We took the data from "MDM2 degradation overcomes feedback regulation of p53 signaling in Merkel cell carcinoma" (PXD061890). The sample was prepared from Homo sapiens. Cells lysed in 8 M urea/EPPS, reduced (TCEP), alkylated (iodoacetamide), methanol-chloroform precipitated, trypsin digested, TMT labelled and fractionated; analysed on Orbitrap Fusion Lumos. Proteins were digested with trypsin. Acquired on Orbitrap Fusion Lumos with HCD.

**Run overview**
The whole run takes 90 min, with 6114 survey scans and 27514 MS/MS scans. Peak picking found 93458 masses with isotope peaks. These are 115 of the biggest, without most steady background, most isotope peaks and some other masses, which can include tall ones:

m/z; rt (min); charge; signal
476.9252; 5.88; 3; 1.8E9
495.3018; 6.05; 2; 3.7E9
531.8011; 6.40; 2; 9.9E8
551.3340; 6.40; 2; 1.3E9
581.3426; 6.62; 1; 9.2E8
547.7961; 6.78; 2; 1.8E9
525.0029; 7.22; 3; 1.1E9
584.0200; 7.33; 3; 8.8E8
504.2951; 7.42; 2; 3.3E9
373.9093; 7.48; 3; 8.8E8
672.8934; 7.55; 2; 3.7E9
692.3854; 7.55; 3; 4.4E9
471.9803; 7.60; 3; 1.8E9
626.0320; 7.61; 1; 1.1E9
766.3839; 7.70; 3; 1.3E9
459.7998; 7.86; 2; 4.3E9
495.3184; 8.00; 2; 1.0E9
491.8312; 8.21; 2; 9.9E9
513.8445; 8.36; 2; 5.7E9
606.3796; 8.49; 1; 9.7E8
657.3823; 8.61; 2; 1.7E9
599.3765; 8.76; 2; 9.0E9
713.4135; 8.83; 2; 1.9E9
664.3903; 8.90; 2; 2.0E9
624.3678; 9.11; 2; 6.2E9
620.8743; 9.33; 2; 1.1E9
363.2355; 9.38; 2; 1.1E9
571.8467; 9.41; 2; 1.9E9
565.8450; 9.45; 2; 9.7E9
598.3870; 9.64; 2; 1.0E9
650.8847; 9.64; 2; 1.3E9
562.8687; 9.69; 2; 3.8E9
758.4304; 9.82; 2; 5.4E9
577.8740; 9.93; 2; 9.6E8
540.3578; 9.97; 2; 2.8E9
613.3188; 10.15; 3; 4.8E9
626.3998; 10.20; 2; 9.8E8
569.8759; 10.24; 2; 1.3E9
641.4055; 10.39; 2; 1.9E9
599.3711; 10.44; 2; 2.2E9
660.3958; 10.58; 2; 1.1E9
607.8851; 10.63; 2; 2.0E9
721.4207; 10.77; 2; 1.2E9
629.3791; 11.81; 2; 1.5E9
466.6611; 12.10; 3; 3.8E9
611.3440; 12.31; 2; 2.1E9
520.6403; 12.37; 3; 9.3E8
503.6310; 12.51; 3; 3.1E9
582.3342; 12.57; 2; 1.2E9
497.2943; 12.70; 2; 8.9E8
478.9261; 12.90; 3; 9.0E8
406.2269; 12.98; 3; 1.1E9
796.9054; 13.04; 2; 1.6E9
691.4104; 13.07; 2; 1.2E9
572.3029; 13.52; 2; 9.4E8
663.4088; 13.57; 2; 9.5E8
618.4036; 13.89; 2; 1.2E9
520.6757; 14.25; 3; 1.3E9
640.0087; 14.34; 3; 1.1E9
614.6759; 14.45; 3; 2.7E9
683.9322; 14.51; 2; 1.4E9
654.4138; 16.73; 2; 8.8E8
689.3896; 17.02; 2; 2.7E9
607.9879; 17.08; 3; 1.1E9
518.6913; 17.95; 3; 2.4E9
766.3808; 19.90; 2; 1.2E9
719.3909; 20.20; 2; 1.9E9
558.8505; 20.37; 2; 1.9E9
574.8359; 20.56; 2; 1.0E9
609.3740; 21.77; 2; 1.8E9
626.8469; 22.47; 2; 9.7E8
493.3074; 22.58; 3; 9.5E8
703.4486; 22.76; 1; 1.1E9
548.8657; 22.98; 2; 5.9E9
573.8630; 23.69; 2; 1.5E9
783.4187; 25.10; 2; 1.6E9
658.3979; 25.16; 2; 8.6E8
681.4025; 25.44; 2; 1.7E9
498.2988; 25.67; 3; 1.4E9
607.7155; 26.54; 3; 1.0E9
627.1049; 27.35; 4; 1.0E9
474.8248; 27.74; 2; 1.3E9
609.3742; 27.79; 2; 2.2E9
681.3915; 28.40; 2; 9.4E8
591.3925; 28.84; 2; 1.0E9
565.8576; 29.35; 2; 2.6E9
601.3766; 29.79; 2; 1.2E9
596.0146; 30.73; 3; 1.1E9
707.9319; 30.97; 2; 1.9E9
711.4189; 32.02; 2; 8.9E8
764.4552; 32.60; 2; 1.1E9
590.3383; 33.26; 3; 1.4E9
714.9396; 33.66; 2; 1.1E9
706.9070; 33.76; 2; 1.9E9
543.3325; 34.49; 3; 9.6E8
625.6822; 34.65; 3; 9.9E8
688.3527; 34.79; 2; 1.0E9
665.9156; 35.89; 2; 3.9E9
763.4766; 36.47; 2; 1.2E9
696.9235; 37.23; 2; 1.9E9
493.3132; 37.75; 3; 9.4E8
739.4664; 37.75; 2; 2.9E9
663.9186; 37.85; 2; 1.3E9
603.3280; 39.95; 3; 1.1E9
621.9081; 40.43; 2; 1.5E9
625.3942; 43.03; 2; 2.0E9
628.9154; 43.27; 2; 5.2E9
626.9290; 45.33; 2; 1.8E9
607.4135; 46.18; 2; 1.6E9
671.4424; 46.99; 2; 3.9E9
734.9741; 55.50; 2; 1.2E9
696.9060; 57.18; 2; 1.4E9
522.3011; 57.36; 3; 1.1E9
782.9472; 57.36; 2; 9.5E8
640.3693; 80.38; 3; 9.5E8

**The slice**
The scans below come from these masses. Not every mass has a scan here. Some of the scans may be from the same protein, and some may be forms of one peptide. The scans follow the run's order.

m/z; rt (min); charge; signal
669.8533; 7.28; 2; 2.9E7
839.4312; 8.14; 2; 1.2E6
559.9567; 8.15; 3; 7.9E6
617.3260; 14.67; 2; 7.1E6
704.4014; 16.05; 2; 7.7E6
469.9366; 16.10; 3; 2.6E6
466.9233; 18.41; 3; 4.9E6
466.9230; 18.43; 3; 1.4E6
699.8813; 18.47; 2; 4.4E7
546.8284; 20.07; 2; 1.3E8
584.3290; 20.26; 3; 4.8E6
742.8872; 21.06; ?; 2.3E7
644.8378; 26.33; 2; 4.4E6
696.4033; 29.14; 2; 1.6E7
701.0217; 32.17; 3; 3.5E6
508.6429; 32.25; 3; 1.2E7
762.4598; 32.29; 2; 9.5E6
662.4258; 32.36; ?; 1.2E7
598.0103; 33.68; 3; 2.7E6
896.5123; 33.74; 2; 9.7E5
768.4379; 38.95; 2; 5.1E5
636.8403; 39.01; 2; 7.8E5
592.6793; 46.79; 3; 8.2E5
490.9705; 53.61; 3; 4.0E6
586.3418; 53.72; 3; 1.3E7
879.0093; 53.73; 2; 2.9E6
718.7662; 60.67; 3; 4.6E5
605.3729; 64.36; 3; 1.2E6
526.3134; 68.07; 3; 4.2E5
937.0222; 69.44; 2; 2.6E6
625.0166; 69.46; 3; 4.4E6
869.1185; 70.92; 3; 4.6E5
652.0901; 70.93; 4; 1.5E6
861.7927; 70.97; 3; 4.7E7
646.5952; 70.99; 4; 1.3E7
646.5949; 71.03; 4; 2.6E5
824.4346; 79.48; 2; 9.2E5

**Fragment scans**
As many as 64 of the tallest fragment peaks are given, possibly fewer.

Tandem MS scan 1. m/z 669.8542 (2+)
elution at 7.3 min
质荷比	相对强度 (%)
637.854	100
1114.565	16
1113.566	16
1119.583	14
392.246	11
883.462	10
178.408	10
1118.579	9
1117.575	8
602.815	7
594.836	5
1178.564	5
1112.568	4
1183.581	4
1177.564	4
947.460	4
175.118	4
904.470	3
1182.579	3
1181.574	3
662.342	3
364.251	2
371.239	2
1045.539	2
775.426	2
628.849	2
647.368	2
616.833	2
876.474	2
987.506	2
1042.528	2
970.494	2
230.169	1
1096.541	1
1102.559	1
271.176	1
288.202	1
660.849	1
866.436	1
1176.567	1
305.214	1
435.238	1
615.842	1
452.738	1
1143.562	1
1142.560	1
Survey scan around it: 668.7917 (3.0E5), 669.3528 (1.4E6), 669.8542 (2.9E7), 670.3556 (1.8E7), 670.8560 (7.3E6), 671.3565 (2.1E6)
Peak labels: 175.118 -> y1 | 288.202 -> y2 | 435.238 -> y3 | 947.460 -> y8 | 392.246 -> b1 | 647.368 -> b4 | 775.426 -> b5 | 904.470 -> b6 | 271.176 -> y2-NH3 | 371.239 -> y3-CH4SO | 883.462 -> y8-CH4SO | 987.506 -> b7-CH4SO | 364.251 -> a1 | 876.474 -> a6 | 637.854 -> p-CH4SO(2+) | 660.849 -> p-H2O(2+) | 305.214 -> intact tag
Sequence: (tmtpro)-SPGTQEM(ox)LR, 0.90

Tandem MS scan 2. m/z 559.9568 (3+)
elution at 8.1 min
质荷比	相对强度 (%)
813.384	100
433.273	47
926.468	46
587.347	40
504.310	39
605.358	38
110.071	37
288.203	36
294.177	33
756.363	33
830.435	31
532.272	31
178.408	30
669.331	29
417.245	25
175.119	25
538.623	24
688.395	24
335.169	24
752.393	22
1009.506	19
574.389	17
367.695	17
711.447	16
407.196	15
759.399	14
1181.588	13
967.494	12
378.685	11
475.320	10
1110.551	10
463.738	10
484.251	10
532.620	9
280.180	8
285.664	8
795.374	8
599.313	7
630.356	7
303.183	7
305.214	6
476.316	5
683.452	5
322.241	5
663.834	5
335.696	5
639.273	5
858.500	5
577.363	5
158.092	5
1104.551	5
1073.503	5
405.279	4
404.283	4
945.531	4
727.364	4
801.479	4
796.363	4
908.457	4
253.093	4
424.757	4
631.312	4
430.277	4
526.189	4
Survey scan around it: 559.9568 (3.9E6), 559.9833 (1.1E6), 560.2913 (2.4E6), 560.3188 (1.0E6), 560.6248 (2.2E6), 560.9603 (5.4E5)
Peak labels: 175.119 -> y1 | 288.203 -> y2 | 417.245 -> y3 | 532.272 -> y4 | 669.331 -> y5 | 335.169 -> y5(2+) | 756.363 -> y6 | 378.685 -> y6(2+) | 813.384 -> y7 | 407.196 -> y7(2+) | 926.468 -> y8 | 463.738 -> y8(2+) | 1073.503 -> y9 | 433.273 -> b1 | 504.310 -> b2 | 605.358 -> b3 | 752.393 -> b4 | 631.312 -> b9(2+) | 158.092 -> y1-NH3 | 795.374 -> y7-H2O | 796.363 -> y7-NH3 | 908.457 -> y8-H2O | 1009.506 -> y9-CH4SO | 1110.551 -> y10-CH4SO | 1181.588 -> y11-CH4SO | 587.347 -> b3-H2O | 688.395 -> b4-CH4SO | 801.479 -> b5-CH4SO | 858.500 -> b6-CH4SO | 945.531 -> b7-CH4SO | 405.279 -> a1 | 476.316 -> a2 | 577.363 -> a3 | 538.623 -> p-CH4SO(3+) | 253.093 -> HD internal | 110.071 -> imm. H | 305.214 -> intact tag
Sequence: (tmtpro)-QATM(ox)LGSHDELR, 0.99

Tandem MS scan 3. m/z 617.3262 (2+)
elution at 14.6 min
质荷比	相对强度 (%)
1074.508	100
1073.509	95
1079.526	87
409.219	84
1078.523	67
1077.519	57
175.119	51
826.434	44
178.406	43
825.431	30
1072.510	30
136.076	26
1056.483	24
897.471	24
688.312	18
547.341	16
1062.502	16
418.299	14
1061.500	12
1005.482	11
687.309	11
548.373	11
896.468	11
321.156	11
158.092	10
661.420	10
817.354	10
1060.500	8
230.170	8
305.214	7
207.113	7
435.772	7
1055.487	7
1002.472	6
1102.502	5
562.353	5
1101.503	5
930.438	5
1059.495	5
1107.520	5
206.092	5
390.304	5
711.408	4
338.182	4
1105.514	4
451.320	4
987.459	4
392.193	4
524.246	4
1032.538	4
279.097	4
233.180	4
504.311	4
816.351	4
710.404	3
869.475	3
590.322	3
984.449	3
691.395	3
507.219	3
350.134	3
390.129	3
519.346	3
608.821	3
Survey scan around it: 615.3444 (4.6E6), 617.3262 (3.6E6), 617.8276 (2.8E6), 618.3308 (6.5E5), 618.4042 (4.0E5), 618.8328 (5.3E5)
Peak labels: 175.119 -> y1 | 338.182 -> y2 | 409.219 -> y3 | 524.246 -> y4 | 687.309 -> y5 | 816.351 -> y6 | 418.299 -> b1 | 547.341 -> b2 | 710.404 -> b3 | 825.431 -> b4 | 896.468 -> b5 | 158.092 -> y1-NH3 | 321.156 -> y2-NH3 | 392.193 -> y3-NH3 | 507.219 -> y4-NH3 | 390.304 -> a1 | 519.346 -> a2 | 350.134 -> YDA internal | 136.076 -> imm. Y | 305.214 -> intact tag
Sequence: (tmtpro)-IEYDAYR, 0.50; alternatively (tmtpro)-LEYDAYR, 0.50
The I/L forms fit the peaks equally well.

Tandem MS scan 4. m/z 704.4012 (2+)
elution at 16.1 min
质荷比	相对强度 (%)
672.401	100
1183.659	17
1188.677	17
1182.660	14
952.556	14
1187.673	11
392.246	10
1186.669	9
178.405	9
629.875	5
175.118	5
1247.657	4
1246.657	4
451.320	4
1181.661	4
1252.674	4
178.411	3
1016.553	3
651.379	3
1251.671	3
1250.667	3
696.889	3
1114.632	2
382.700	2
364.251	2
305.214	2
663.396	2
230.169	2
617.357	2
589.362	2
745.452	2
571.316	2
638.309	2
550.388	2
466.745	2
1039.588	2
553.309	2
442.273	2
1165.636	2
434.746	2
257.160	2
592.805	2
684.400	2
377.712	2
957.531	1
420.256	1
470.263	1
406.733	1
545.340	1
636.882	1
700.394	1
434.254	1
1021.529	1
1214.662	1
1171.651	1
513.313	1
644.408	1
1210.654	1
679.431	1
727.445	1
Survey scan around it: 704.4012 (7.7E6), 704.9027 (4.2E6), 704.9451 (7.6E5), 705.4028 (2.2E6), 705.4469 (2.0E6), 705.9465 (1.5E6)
Peak labels: 175.118 -> y1 | 545.340 -> y5 | 644.408 -> y6 | 1016.553 -> y9 | 392.246 -> b1 | 617.357 -> b3 | 1021.529 -> b7 | 257.160 -> y2-NH3 | 727.445 -> y7-CH4SO | 952.556 -> y9-CH4SO | 700.394 -> b4-CH4SO | 957.531 -> b7-CH4SO | 364.251 -> a1 | 589.362 -> a3 | 672.401 -> p-CH4SO(2+) | 305.214 -> intact tag
Sequence: (tmtpro)-SPQM(ox)VSAIVR, 0.90

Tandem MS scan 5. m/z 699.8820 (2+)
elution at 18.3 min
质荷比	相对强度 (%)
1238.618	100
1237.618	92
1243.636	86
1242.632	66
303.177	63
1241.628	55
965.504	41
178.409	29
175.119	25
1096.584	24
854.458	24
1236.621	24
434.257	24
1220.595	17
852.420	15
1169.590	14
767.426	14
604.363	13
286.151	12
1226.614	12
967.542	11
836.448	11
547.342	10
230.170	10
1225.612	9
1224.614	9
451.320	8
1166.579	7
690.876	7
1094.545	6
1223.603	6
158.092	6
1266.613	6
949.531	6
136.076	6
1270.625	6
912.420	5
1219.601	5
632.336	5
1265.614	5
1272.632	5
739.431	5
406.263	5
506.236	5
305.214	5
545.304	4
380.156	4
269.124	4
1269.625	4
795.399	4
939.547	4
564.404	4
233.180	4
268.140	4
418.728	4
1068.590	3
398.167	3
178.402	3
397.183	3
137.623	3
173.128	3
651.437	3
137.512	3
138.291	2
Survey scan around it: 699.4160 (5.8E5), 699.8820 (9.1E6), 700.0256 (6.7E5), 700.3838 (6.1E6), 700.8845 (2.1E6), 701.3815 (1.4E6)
Peak labels: 175.119 -> y1 | 303.177 -> y2 | 545.304 -> y4 | 632.336 -> y5 | 795.399 -> y6 | 852.420 -> y7 | 965.504 -> y8 | 434.257 -> b1 | 547.342 -> b2 | 604.363 -> b3 | 767.426 -> b4 | 854.458 -> b5 | 967.542 -> b6 | 1096.584 -> b7 | 158.092 -> y1-NH3 | 286.151 -> y2-NH3 | 836.448 -> b5-H2O | 949.531 -> b6-H2O | 406.263 -> a1 | 739.431 -> a4 | 939.547 -> a6 | 1068.590 -> a7 | 690.876 -> p-H2O(2+) | 136.076 -> imm. Y | 305.214 -> intact tag
Sequence: (tmtpro)-ELGYSLEQR, 0.99

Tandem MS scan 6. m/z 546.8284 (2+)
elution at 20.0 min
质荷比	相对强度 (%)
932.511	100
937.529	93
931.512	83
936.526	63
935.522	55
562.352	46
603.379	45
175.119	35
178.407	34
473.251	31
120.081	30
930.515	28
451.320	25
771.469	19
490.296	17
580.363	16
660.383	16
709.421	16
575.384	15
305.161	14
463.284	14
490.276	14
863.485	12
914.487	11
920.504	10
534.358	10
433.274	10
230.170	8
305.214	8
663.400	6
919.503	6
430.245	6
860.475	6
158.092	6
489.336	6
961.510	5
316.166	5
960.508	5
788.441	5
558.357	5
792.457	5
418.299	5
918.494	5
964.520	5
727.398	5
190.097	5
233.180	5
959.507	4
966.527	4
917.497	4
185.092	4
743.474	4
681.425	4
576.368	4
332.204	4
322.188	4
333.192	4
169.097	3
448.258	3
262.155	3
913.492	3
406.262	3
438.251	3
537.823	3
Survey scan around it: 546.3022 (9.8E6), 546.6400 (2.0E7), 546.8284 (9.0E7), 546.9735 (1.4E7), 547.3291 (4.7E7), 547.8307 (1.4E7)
Peak labels: 175.119 -> y1 | 322.188 -> y2 | 490.276 -> y4 | 660.383 -> y6 | 433.274 -> b1 | 490.296 -> b2 | 603.379 -> b3 | 771.469 -> b5 | 158.092 -> y1-NH3 | 305.161 -> y2-NH3 | 473.251 -> y4-NH3 | 575.384 -> a3 | 743.474 -> a5 | 537.823 -> p-H2O(2+) | 316.166 -> PAF internal | 120.081 -> imm. F | 305.214 -> intact tag
Sequence: (tmtpro)-QGLPAFR, 0.98

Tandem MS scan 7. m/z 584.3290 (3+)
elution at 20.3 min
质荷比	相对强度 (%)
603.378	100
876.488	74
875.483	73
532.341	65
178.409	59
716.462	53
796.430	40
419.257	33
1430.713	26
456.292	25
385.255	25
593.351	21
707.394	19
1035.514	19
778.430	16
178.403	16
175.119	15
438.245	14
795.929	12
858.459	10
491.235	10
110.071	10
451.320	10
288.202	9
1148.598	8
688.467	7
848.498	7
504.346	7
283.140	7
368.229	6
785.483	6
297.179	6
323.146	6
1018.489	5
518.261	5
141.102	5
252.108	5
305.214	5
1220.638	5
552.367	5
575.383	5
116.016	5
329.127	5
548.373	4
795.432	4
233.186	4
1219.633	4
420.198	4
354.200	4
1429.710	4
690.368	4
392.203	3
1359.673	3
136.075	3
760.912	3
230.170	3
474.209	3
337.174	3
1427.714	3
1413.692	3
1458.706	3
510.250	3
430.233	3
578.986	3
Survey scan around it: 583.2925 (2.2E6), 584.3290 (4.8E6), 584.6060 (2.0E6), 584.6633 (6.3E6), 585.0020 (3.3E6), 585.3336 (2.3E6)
Peak labels: 175.119 -> y1 | 288.202 -> y2 | 385.255 -> y3 | 456.292 -> y4 | 593.351 -> y5 | 297.179 -> y5(2+) | 707.394 -> y6 | 354.200 -> y6(2+) | 778.430 -> y7 | 875.483 -> y8 | 438.245 -> y8(2+) | 1035.514 -> y9 | 518.261 -> y9(2+) | 1148.598 -> y10 | 1219.633 -> y11 | 419.257 -> b1 | 532.341 -> b2 | 603.378 -> b3 | 716.462 -> b4 | 876.488 -> b5 | 368.229 -> y3-NH3 | 690.368 -> y6-NH3 | 858.459 -> y8-NH3 | 1018.489 -> y9-NH3 | 504.346 -> a2 | 575.383 -> a3 | 688.467 -> a4 | 848.498 -> a5 | 252.108 -> NH internal | 283.140 -> PAN internal | 323.146 -> ANH internal | 329.127 -> C(cam)PA internal | 420.198 -> PANH internal | 491.235 -> PANHA internal | 110.071 -> imm. H | 305.214 -> intact tag | 1220.638 -> y11 13C
Sequence: (tmtpro)-NLALC(cam)PANHAPLR, 0.99

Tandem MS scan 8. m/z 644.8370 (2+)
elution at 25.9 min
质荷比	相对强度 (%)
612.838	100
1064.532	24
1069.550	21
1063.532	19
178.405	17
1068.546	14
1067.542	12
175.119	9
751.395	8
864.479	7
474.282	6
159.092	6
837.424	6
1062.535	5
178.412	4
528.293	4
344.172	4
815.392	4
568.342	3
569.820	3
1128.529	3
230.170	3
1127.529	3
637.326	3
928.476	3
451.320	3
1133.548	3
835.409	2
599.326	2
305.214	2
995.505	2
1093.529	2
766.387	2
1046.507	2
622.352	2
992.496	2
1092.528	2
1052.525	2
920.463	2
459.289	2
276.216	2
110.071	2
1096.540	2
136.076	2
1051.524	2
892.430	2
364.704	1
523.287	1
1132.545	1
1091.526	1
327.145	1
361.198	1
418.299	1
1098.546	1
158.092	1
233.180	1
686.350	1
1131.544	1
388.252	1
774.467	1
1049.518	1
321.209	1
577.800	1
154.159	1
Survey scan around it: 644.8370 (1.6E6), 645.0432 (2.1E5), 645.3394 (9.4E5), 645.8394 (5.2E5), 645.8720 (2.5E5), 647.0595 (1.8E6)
Peak labels: 175.119 -> y1 | 361.198 -> y2 | 474.282 -> y3 | 766.387 -> y5 | 837.424 -> y6 | 523.287 -> b2 | 686.350 -> b3 | 815.392 -> b4 | 928.476 -> b5 | 158.092 -> y1-NH3 | 344.172 -> y2-NH3 | 459.289 -> b2-CH4SO | 622.352 -> b3-CH4SO | 751.395 -> b4-CH4SO | 864.479 -> b5-CH4SO | 1096.540 -> b6-H2O | 612.838 -> p-CH4SO(2+) | 136.076 -> imm. Y | 159.092 -> imm. W | 305.214 -> intact tag
Sequence: (tmtpro)-M(ox)AYELWR, 0.90

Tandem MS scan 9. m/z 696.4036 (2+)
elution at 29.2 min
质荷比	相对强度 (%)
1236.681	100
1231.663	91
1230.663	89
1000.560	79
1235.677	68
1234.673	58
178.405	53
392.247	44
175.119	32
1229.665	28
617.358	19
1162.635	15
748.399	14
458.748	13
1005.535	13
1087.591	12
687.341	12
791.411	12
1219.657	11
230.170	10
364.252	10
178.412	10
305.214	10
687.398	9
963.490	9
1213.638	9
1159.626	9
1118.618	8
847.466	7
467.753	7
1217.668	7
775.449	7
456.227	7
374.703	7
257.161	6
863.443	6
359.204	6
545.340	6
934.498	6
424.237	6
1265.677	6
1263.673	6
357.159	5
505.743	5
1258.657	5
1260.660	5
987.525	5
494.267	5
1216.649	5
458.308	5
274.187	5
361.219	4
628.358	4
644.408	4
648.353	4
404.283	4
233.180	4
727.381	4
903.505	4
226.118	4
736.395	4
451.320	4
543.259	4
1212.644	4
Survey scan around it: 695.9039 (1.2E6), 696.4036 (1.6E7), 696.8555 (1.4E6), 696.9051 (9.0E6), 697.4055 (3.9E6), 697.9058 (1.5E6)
Compared with scan 4, this peptide measures about 16.00 Da lighter. Shared peaks include scan 4's b1, b3, y1, y5 and y6. Shifted by that mass: that scan's b7 to 1005.535, y9 to 1000.560.
Peak labels: 175.119 -> y1 | 274.187 -> y2 | 458.308 -> y4 | 545.340 -> y5 | 644.408 -> y6 | 775.449 -> y7 | 903.505 -> y8 | 1000.560 -> y9 | 392.247 -> b1 | 617.358 -> b3 | 748.399 -> b4 | 847.466 -> b5 | 934.498 -> b6 | 1005.535 -> b7 | 1118.618 -> b8 | 257.161 -> y2-NH3 | 987.525 -> b7-H2O | 364.252 -> a1 | 687.398 -> p-H2O(2+) | 357.159 -> PQM internal | 456.227 -> PQMV internal | 543.259 -> PQMVS internal | 305.214 -> intact tag
Sequence: (tmtpro)-SPQMVSAIVR, 0.99

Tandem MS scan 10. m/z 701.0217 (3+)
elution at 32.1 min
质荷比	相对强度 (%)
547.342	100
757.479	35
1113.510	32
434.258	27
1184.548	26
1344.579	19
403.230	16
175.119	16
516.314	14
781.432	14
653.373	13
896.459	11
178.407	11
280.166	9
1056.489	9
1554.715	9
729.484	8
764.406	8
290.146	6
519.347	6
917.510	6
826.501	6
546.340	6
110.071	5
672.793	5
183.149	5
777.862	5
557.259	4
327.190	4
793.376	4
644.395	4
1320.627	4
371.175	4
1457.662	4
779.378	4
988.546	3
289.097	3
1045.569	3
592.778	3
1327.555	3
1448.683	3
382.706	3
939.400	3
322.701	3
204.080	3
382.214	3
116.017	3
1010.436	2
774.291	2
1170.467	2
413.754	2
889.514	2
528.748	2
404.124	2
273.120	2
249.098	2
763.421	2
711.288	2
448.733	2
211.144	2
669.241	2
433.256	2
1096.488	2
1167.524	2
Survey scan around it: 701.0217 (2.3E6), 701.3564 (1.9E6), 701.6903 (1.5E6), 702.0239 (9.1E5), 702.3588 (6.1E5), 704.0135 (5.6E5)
Peak labels: 175.119 -> y1 | 290.146 -> y2 | 403.230 -> y3 | 516.314 -> y4 | 653.373 -> y5 | 327.190 -> y5(2+) | 781.432 -> y6 | 896.459 -> y7 | 448.733 -> y7(2+) | 1056.489 -> y8 | 528.748 -> y8(2+) | 1113.510 -> y9 | 557.259 -> y9(2+) | 1184.548 -> y10 | 592.778 -> y10(2+) | 1344.579 -> y11 | 672.793 -> y11(2+) | 1457.662 -> y12 | 1554.715 -> y13 | 777.862 -> y13(2+) | 434.258 -> b1 | 547.342 -> b2 | 644.395 -> b3 | 757.479 -> b4 | 917.510 -> b5 | 988.546 -> b6 | 1045.569 -> b7 | 1320.627 -> b9 | 1448.683 -> b10 | 793.376 -> b11(2+) | 273.120 -> y2-NH3 | 763.421 -> y6-H2O | 764.406 -> y6-NH3 | 382.214 -> y6-H2O(2+) | 382.706 -> y6-NH3(2+) | 1096.488 -> y9-NH3 | 1167.524 -> y10-NH3 | 1327.555 -> y11-NH3 | 519.347 -> a2 | 729.484 -> a4 | 889.514 -> a5 | 183.149 -> IP-CO internal | 211.144 -> IP internal | 289.097 -> C(cam)AG internal | 371.175 -> PLC(cam) internal | 404.124 -> C(cam)DQ internal | 110.071 -> imm. H
Sequence: (tmtpro)-EIPLC(cam)AGC(cam)DQHILDR, 0.99

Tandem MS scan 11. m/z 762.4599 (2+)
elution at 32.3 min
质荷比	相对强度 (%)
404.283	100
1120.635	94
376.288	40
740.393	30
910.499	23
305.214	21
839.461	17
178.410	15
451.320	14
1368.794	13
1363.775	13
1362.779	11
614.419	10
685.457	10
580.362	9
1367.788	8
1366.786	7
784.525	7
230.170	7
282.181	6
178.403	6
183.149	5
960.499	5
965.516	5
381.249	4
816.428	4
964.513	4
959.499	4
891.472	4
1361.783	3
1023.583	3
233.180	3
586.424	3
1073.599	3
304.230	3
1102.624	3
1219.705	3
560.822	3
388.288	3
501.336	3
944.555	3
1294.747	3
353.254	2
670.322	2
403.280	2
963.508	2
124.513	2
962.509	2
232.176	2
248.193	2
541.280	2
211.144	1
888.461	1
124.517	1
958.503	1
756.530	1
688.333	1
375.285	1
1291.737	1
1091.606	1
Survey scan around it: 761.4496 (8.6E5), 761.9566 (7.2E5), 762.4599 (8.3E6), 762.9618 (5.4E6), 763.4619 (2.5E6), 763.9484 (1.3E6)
Peak labels: 451.320 -> y1 | 580.362 -> y2 | 740.393 -> y3 | 839.461 -> y4 | 910.499 -> y5 | 1023.583 -> y6 | 1120.635 -> y7 | 560.822 -> y7(2+) | 404.283 -> b1 | 501.336 -> b2 | 614.419 -> b3 | 685.457 -> b4 | 784.525 -> b5 | 944.555 -> b6 | 1073.599 -> b7 | 1102.624 -> y7-H2O | 376.288 -> a1 | 586.424 -> a3 | 756.530 -> a5 | 183.149 -> PI-CO internal | 211.144 -> PI internal | 282.181 -> PIA internal | 381.249 -> PIAV internal | 541.280 -> PIAVC(cam) internal | 670.322 -> PIAVC(cam)E internal | 305.214 -> intact tag
Sequence: (tmtpro)-VPIAVC(cam)EK(tmtpro), 0.99

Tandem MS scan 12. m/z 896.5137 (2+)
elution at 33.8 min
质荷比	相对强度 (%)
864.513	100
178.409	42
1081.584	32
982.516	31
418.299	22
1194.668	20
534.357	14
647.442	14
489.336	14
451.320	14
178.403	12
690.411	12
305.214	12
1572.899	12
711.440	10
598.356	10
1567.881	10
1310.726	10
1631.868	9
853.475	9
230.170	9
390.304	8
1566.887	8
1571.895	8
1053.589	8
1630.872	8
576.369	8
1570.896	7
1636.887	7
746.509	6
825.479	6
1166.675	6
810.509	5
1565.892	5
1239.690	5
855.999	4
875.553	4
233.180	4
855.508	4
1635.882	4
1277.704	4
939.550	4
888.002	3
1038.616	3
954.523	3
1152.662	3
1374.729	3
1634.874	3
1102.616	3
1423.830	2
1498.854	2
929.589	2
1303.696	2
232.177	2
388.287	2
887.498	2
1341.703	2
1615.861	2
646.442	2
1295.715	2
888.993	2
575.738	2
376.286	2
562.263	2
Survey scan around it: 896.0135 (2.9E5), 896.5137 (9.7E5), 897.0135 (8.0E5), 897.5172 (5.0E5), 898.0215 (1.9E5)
Peak labels: 451.320 -> y1 | 598.356 -> y2 | 711.440 -> y3 | 810.509 -> y4 | 939.550 -> y5 | 1102.616 -> y6 | 1303.696 -> y8 | 1374.729 -> y9 | 418.299 -> b1 | 489.336 -> b2 | 576.369 -> b3 | 690.411 -> b4 | 853.475 -> b5 | 982.516 -> b6 | 1081.584 -> b7 | 1194.668 -> b8 | 1341.703 -> b9 | 534.357 -> y2-CH4SO | 647.442 -> y3-CH4SO | 746.509 -> y4-CH4SO | 875.553 -> y5-CH4SO | 1038.616 -> y6-CH4SO | 1152.662 -> y7-CH4SO | 1239.690 -> y8-CH4SO | 1310.726 -> y9-CH4SO | 1277.704 -> b9-CH4SO | 390.304 -> a1 | 825.479 -> a5 | 954.523 -> a6 | 1053.589 -> a7 | 1166.675 -> a8 | 864.513 -> p-CH4SO(2+) | 888.002 -> p-NH3(2+) | 305.214 -> intact tag
Sequence: (tmtpro)-LASNYEVIM(ox)K(tmtpro), 0.99

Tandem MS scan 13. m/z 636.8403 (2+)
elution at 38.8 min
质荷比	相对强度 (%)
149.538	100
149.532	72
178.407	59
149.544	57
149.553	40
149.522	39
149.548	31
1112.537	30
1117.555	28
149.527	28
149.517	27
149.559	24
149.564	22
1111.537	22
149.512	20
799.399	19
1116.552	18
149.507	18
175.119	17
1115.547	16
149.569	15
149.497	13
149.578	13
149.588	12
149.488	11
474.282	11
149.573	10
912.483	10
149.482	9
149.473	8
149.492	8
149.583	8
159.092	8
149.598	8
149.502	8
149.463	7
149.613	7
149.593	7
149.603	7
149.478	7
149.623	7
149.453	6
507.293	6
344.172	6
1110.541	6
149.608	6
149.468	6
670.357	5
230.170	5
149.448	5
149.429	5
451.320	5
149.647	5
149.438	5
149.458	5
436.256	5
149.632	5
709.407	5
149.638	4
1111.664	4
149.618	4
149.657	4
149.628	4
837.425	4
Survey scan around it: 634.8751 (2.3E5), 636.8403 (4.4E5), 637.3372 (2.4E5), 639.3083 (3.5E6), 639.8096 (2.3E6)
Compared with scan 8, the neutral mass is about 15.99 Da lighter. The peaks in common include that scan's y1, y3 and y6. Shifted by that mass: that scan's b2 to 507.293, b3 to 670.357, b4 to 799.399, b5 to 912.483.
Peak labels: 175.119 -> y1 | 474.282 -> y3 | 837.425 -> y6 | 436.256 -> b1 | 507.293 -> b2 | 670.357 -> b3 | 799.399 -> b4 | 912.483 -> b5 | 344.172 -> y2-NH3 | 159.092 -> imm. W
Sequence: (tmtpro)-MAYELWR, 0.90

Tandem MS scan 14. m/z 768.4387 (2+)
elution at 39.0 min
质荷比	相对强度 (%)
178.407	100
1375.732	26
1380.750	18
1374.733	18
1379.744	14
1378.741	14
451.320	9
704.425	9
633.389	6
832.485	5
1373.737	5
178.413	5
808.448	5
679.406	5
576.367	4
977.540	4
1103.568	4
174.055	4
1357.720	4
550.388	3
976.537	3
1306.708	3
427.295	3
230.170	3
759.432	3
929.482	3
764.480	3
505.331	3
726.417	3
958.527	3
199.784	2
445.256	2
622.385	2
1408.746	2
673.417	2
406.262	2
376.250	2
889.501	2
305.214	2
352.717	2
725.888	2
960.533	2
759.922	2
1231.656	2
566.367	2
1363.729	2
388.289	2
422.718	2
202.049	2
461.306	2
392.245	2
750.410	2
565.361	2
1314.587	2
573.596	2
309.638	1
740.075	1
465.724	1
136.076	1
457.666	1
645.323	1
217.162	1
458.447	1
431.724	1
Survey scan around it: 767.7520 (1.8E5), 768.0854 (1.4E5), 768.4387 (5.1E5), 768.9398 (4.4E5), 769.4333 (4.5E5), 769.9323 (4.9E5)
Peak labels: none made
Sequence: no reliable match

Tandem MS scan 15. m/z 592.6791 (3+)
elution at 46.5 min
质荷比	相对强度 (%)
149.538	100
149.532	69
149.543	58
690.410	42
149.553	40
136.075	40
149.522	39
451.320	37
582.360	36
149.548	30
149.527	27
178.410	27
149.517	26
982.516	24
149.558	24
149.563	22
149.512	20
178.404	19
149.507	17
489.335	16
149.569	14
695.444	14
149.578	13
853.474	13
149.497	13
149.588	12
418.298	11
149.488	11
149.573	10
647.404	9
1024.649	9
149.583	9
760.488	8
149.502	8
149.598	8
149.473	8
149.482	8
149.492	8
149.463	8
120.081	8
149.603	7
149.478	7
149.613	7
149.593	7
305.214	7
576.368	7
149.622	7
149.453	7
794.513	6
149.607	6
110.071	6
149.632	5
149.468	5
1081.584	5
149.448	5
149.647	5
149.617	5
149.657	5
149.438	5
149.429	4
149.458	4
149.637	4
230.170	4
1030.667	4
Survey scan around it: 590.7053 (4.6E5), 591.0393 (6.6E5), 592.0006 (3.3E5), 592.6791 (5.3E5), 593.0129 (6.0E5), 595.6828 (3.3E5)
Against scan 12, this peptide measures about 16.00 Da lighter. Recurring here: scan 12's b1, b2, b3, b4, b5, b6, b7 and y1. Moved by the same mass: that scan's y2 to 582.360, y3 to 695.444, y4 to 794.513.
Peak labels: 451.320 -> y1 | 582.360 -> y2 | 695.444 -> y3 | 794.513 -> y4 | 418.298 -> b1 | 489.335 -> b2 | 576.368 -> b3 | 690.410 -> b4 | 853.474 -> b5 | 982.516 -> b6 | 1081.584 -> b7 | 136.075 -> imm. Y | 305.214 -> intact tag
Sequence: (tmtpro)-LASNYEVIMK(tmtpro), 0.99

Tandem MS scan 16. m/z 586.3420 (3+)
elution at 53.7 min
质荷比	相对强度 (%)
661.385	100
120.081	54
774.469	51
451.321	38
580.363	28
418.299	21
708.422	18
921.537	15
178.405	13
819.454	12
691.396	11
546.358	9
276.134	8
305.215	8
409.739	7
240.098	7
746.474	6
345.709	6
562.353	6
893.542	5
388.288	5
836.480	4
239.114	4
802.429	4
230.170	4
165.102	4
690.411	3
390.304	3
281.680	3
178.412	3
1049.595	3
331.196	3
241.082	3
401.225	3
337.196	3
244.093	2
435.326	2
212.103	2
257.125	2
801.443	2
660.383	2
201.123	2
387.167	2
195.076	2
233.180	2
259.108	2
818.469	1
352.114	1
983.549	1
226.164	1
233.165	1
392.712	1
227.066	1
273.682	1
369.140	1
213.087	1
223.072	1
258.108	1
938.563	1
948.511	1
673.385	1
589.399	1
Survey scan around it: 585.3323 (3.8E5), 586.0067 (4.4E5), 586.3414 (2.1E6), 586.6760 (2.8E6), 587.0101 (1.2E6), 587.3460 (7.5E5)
Peak labels: 451.321 -> y1 | 226.164 -> y1(2+) | 580.363 -> y2 | 708.422 -> y3 | 836.480 -> y4 | 983.549 -> y5 | 418.299 -> b1 | 546.358 -> b2 | 661.385 -> b3 | 774.469 -> b4 | 921.537 -> b5 | 1049.595 -> b6 | 562.353 -> y2-H2O | 281.680 -> y2-H2O(2+) | 690.411 -> y3-H2O | 691.396 -> y3-NH3 | 345.709 -> y3-H2O(2+) | 818.469 -> y4-H2O | 819.454 -> y4-NH3 | 409.739 -> y4-H2O(2+) | 390.304 -> a1 | 746.474 -> a4 | 893.542 -> a5 | 240.098 -> QE-H2O internal | 244.093 -> QD internal | 257.125 -> QQ internal | 258.108 -> QE internal | 276.134 -> FQ internal | 120.081 -> imm. F | 305.215 -> intact tag
Sequence: (tmtpro)-LQDLFQQEK(tmtpro), 0.99

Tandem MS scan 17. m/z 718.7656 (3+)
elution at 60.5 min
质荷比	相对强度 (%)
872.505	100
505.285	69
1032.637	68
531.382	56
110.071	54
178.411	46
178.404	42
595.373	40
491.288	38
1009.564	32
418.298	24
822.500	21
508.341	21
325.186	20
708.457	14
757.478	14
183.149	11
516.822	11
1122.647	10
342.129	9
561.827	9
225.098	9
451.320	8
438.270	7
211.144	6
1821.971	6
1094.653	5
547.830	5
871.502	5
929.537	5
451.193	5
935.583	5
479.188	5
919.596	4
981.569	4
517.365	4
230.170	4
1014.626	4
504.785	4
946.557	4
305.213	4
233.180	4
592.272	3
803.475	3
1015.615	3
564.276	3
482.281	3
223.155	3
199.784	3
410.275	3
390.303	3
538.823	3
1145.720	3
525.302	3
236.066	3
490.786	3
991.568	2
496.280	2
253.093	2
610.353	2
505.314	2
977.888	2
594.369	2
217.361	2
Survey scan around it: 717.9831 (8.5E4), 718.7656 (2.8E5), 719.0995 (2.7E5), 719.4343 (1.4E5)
Peak labels: 451.320 -> y1 | 508.341 -> y2 | 595.373 -> y3 | 708.457 -> y4 | 822.500 -> y5 | 935.583 -> y6 | 1032.637 -> y7 | 516.822 -> y7(2+) | 1145.720 -> y8 | 418.298 -> b1 | 531.382 -> b2 | 757.478 -> b4 | 872.505 -> b5 | 1009.564 -> b6 | 505.285 -> b6(2+) | 1122.647 -> b7 | 561.827 -> b7(2+) | 610.353 -> b8(2+) | 1014.626 -> y7-H2O | 1015.615 -> y7-NH3 | 496.280 -> b6-H2O(2+) | 390.303 -> a1 | 981.569 -> a6 | 1094.653 -> a7 | 183.149 -> IP-CO internal | 211.144 -> IP internal | 225.098 -> DH-CO internal | 253.093 -> DH internal | 325.186 -> PLN internal | 342.129 -> PED internal | 438.270 -> IPLN internal | 479.188 -> PEDH internal | 525.302 -> PLNLS internal | 592.272 -> PEDHI internal | 110.071 -> imm. H | 305.213 -> intact tag
Sequence: (tmtpro)-IIPEDHIPLNLSGK(tmtpro), 0.99

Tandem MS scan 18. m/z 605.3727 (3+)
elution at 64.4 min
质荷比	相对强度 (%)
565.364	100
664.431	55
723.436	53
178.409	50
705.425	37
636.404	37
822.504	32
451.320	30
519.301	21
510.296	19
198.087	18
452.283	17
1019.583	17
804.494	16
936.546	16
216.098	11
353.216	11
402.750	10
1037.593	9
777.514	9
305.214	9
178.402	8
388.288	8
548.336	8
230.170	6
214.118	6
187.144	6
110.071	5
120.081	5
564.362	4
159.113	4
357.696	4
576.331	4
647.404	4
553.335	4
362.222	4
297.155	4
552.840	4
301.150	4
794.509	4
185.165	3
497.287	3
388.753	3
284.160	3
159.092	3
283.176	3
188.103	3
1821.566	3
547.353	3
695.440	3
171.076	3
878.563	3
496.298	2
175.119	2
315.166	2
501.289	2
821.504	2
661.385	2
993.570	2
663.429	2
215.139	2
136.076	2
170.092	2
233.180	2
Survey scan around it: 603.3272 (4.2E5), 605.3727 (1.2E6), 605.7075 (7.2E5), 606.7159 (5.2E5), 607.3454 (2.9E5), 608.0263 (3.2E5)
Peak labels: 451.320 -> y1 | 664.431 -> y3 | 777.514 -> y4 | 878.563 -> y5 | 452.283 -> b1 | 565.364 -> b2 | 636.404 -> b3 | 723.436 -> b4 | 822.504 -> b5 | 936.546 -> b6 | 1037.593 -> b7 | 548.336 -> y2-NH3 | 647.404 -> y3-NH3 | 547.353 -> b2-H2O | 705.425 -> b4-H2O | 804.494 -> b5-H2O | 1019.583 -> b7-H2O | 695.440 -> a4 | 794.509 -> a5 | 187.144 -> TL-CO internal | 188.103 -> NT-CO internal | 198.087 -> NT-H2O internal | 214.118 -> VN internal | 215.139 -> TL internal | 216.098 -> NT internal | 297.155 -> VNT-H2O internal | 301.150 -> SVN internal | 315.166 -> VNT internal | 120.081 -> imm. F | 305.214 -> intact tag
Sequence: (tmtpro)-FIASVNTLVNK(tmtpro), 0.99

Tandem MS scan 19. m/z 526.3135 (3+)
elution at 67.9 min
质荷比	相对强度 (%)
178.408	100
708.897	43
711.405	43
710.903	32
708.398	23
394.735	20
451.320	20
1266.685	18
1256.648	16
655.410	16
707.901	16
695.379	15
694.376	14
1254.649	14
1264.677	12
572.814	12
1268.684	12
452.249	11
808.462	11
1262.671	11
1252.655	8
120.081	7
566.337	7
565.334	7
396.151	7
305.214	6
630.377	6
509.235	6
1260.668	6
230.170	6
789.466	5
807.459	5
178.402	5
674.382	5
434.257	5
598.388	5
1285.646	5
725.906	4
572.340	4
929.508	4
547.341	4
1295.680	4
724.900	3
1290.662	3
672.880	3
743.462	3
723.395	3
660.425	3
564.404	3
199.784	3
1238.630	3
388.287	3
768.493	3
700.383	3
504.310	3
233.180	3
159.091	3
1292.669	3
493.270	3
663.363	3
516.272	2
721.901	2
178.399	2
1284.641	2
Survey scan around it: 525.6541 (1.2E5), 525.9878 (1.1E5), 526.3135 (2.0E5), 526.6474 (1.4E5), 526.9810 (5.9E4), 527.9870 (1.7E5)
Peak labels: none made
Sequence: unknown

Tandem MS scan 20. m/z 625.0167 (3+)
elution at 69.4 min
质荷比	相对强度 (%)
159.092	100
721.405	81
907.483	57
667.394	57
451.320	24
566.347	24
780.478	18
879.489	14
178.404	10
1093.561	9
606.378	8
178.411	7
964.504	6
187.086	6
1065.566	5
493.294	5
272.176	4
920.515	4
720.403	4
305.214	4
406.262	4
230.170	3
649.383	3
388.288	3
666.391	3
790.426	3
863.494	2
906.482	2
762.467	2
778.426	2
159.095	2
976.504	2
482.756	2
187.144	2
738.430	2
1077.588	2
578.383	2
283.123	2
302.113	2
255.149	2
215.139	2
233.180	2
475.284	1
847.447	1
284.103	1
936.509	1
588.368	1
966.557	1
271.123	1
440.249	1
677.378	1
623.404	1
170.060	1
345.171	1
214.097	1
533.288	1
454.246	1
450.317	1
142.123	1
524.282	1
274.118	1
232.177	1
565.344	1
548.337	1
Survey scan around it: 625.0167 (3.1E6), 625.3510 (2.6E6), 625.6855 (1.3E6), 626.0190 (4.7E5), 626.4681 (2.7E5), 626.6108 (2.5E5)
Peak labels: 451.320 -> y1 | 566.347 -> y2 | 667.394 -> y3 | 780.478 -> y4 | 966.557 -> y5 | 406.262 -> b1 | 493.294 -> b2 | 606.378 -> b3 | 721.405 -> b4 | 907.483 -> b5 | 1093.561 -> b6 | 548.337 -> y2-H2O | 649.383 -> y3-H2O | 762.467 -> y4-H2O | 475.284 -> b2-H2O | 588.368 -> b3-H2O | 578.383 -> a3 | 879.489 -> a5 | 1065.566 -> a6 | 187.144 -> IT-CO internal | 215.139 -> IT internal | 274.118 -> DW-CO internal | 302.113 -> DW internal | 159.092 -> imm. W | 305.214 -> intact tag
Sequence: (tmtpro)-TSLDWWITDK(tmtpro), 0.99

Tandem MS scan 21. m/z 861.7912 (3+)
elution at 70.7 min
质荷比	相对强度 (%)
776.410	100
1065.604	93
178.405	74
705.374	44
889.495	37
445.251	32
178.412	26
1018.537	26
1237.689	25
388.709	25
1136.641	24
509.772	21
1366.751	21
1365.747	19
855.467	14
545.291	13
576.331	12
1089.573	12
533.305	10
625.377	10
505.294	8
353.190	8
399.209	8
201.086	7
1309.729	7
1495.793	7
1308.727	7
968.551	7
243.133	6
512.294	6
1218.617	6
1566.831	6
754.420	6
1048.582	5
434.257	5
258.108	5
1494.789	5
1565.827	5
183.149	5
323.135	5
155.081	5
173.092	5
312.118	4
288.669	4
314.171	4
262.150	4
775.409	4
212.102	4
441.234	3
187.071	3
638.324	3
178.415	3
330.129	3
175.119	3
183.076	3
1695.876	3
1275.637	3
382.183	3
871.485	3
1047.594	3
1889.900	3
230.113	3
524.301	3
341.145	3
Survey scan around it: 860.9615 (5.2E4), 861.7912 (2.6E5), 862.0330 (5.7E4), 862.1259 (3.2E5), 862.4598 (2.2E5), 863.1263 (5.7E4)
Peak labels: 175.119 -> y1 | 262.150 -> y2 | 399.209 -> y3 | 512.294 -> y4 | 625.377 -> y5 | 754.420 -> y6 | 855.467 -> y7 | 968.551 -> y8 | 1065.604 -> y9 | 533.305 -> y9(2+) | 1136.641 -> y10 | 1237.689 -> y11 | 1308.727 -> y12 | 1365.747 -> y13 | 1494.789 -> y14 | 1565.827 -> y15 | 434.257 -> b1 | 505.294 -> b2 | 576.331 -> b3 | 705.374 -> b4 | 776.410 -> b5 | 889.495 -> b6 | 1018.537 -> b7 | 1089.573 -> b8 | 1218.617 -> b9 | 1275.637 -> b10 | 382.183 -> y3-NH3 | 1047.594 -> y9-H2O | 1048.582 -> y9-NH3 | 524.301 -> y9-H2O(2+) | 871.485 -> b6-H2O | 155.081 -> AT-H2O internal | 173.092 -> AT internal | 183.076 -> AE-H2O internal | 187.071 -> EG internal | 201.086 -> AE internal | 212.102 -> GAT-H2O internal | 230.113 -> GAT internal | 243.133 -> IE internal | 258.108 -> AEG internal | 312.118 -> EAE-H2O internal | 314.171 -> EAI internal | 330.129 -> EAE internal | 441.234 -> PLTE internal | 1309.729 -> y12 13C | 1366.751 -> y13 13C | 1495.793 -> y14 13C | 1566.831 -> y15 13C
Sequence: (tmtpro)-EAAEAIEAEGATAPLTELLHSR, 0.99

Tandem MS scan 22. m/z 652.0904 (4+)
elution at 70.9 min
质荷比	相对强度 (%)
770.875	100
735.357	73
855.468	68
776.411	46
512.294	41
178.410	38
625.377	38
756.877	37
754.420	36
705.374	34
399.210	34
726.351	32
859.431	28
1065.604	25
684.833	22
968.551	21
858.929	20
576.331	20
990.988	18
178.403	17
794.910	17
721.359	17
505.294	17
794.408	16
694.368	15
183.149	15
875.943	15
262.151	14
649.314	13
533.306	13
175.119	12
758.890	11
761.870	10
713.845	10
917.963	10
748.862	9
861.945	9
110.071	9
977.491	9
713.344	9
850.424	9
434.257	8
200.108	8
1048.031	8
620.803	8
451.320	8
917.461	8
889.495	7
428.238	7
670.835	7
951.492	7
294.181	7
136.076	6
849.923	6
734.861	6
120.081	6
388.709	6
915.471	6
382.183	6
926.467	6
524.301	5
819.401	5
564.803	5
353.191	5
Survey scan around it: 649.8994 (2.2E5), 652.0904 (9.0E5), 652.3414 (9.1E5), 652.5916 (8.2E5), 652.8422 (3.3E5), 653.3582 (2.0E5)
Against scan 21, the neutral mass is about 21.98 Da heavier. The peaks in common include that scan's y3, y4, y5, y6, y7, y8, y9 and y9(2+).
Peak labels: 175.119 -> y1 | 262.151 -> y2 | 399.210 -> y3 | 200.108 -> y3(2+) | 512.294 -> y4 | 625.377 -> y5 | 754.420 -> y6 | 855.468 -> y7 | 428.238 -> y7(2+) | 968.551 -> y8 | 1065.604 -> y9 | 533.306 -> y9(2+) | 758.890 -> y14(2+) | 794.408 -> y15(2+) | 858.929 -> y16(2+) | 915.471 -> y17(2+) | 434.257 -> b1 | 505.294 -> b2 | 576.331 -> b3 | 705.374 -> b4 | 776.411 -> b5 | 889.495 -> b6 | 382.183 -> y3-NH3 | 524.301 -> y9-H2O(2+) | 849.923 -> y16-H2O(2+) | 850.424 -> y16-NH3(2+) | 110.071 -> imm. H | 794.910 -> y15(2+) 13C | 859.431 -> y16(2+) 13C
Sequence: (tmtpro)-EAAEAIEAEGATAPLTELLHSR plus a sodium ion in place of a proton (+21.982 Da), site not determined, 0.90

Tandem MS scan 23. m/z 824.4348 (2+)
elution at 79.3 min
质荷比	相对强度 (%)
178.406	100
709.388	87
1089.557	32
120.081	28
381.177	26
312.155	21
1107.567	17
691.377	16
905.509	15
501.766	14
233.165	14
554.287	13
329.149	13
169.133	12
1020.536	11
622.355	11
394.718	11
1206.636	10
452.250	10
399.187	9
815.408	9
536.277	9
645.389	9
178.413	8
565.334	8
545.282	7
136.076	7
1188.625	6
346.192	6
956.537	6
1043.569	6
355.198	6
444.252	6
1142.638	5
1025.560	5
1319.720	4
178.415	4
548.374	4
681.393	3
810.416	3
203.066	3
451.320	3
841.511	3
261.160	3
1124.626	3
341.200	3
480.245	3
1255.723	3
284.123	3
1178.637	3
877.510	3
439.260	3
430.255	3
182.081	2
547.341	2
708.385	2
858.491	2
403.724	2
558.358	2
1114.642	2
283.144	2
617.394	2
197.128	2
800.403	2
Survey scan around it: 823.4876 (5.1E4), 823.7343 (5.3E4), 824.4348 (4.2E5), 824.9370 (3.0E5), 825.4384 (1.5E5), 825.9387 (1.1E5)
Peak labels: 182.081 -> y1 | 329.149 -> y2 | 452.250 -> b1 | 565.334 -> b2 | 622.355 -> b3 | 709.388 -> b4 | 905.509 -> b6 | 1020.536 -> b7 | 1107.567 -> b8 | 1206.636 -> b9 | 1319.720 -> b10 | 558.358 -> b3-CH4SO | 645.389 -> b4-CH4SO | 691.377 -> b4-H2O | 841.511 -> b6-CH4SO | 956.537 -> b7-CH4SO | 1043.569 -> b8-CH4SO | 1089.557 -> b8-H2O | 1142.638 -> b9-CH4SO | 1188.625 -> b9-H2O | 1255.723 -> b10-CH4SO | 681.393 -> a4 | 877.510 -> a6 | 1178.637 -> a9 | 169.133 -> PV-CO internal | 197.128 -> PV internal | 203.066 -> DS internal | 233.165 -> LF-CO internal | 261.160 -> LF internal | 312.155 -> PVD internal | 355.198 -> LGSP internal | 399.187 -> SPVD internal | 120.081 -> imm. F | 136.076 -> imm. Y
Sequence: (tmtpro)-M(ox)LGSPVDSVLFY, 0.99

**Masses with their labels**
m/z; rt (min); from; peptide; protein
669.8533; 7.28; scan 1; (tmtpro)-SPGTQEM(ox)LR; POLR1A
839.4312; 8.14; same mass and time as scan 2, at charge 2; (tmtpro)-QATM(ox)LGSHDELR; POLR1A
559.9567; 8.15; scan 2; (tmtpro)-QATM(ox)LGSHDELR; POLR1A
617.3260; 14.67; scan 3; (tmtpro)-IEYDAYR (I or L uncertain); ARFIP1 (or a close relative)
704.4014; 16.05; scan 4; (tmtpro)-SPQM(ox)VSAIVR; CTNNB1
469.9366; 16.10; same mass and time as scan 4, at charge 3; (tmtpro)-SPQM(ox)VSAIVR; CTNNB1
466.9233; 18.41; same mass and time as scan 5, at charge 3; (tmtpro)-ELGYSLEQR; HPF1 (or a close relative)
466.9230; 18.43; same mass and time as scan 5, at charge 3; (tmtpro)-ELGYSLEQR; HPF1 (or a close relative)
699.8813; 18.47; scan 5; (tmtpro)-ELGYSLEQR; HPF1 (or a close relative)
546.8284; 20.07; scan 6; (tmtpro)-QGLPAFR; SCARB2 (or a close relative)
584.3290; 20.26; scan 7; (tmtpro)-NLALC(cam)PANHAPLR; CTNNB1
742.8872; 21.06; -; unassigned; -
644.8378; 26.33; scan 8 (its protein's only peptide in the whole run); (tmtpro)-M(ox)AYELWR; VPS33B (rests on one peptide)
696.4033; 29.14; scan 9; (tmtpro)-SPQMVSAIVR; CTNNB1
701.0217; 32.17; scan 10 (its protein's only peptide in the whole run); (tmtpro)-EIPLC(cam)AGC(cam)DQHILDR; LHX3 (rests on one peptide)
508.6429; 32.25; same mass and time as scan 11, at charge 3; (tmtpro)-VPIAVC(cam)EK(tmtpro); PIKFYVE
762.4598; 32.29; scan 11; (tmtpro)-VPIAVC(cam)EK(tmtpro); PIKFYVE
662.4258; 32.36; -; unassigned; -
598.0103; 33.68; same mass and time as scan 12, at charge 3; (tmtpro)-LASNYEVIM(ox)K(tmtpro); POLR1A
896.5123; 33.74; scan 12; (tmtpro)-LASNYEVIM(ox)K(tmtpro); POLR1A
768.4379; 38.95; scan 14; unassigned; -
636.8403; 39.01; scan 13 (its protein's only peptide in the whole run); (tmtpro)-MAYELWR; VPS33B (rests on one peptide)
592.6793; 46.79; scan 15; (tmtpro)-LASNYEVIMK(tmtpro); POLR1A
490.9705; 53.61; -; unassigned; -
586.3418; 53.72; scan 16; (tmtpro)-LQDLFQQEK(tmtpro); PIKFYVE
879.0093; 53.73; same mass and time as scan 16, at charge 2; (tmtpro)-LQDLFQQEK(tmtpro); PIKFYVE
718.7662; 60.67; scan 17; (tmtpro)-IIPEDHIPLNLSGK(tmtpro); POLR1A
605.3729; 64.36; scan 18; (tmtpro)-FIASVNTLVNK(tmtpro); ARFIP1
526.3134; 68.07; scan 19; unassigned; -
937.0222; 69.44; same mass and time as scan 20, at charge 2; (tmtpro)-TSLDWWITDK(tmtpro); SCARB2
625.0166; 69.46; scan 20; (tmtpro)-TSLDWWITDK(tmtpro); SCARB2
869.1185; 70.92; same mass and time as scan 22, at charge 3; (tmtpro)-EAAEAIEAEGATAPLTELLHSR with a sodium ion in place of a proton (+21.982 Da); the site is not settled; CTNNB1
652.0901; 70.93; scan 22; (tmtpro)-EAAEAIEAEGATAPLTELLHSR + a sodium ion in place of a proton (+21.982 Da) (site open); CTNNB1
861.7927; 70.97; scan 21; (tmtpro)-EAAEAIEAEGATAPLTELLHSR; CTNNB1
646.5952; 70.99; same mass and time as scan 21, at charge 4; (tmtpro)-EAAEAIEAEGATAPLTELLHSR; CTNNB1
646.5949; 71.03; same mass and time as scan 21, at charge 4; (tmtpro)-EAAEAIEAEGATAPLTELLHSR; CTNNB1
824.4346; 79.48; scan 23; (tmtpro)-M(ox)LGSPVDSVLFY; CTNNB1

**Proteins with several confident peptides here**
- Scans 1, 2, 12, 15 and 17: 4 peptides of DNA-directed RNA polymerase I subunit RPA1 (POLR1A, O95602). These scans cover residues 695-708, 1040-1049, 1114-1122 and 1683-1694 of its 1720 residues.
- Scans 3 and 18: 2 peptides of Arfaptin-1 (ARFIP1, P53367). These scans cover residues 238-248 and 265-271 of its 373 residues. 1 of the peptides could also come from a close relative.
- Scans 4, 7, 9, 21, 22 and 23: 4 peptides of Catenin beta-1 (CTNNB1, P35222). These scans cover residues 191-200, 243-254, 516-528 and 626-647 of its 781 residues.
- Scans 6 and 20: 2 peptides of Lysosome membrane protein 2 (SCARB2, Q14108). These scans cover residues 235-244 and 288-294 of its 478 residues. 1 of the peptides could also come from a close relative.
- Scans 11 and 16: 2 peptides of 1-phosphatidylinositol 3-phosphate 5-kinase (PIKFYVE, Q9Y2I7). These scans cover residues 1508-1516 and 1658-1665 of its 2098 residues.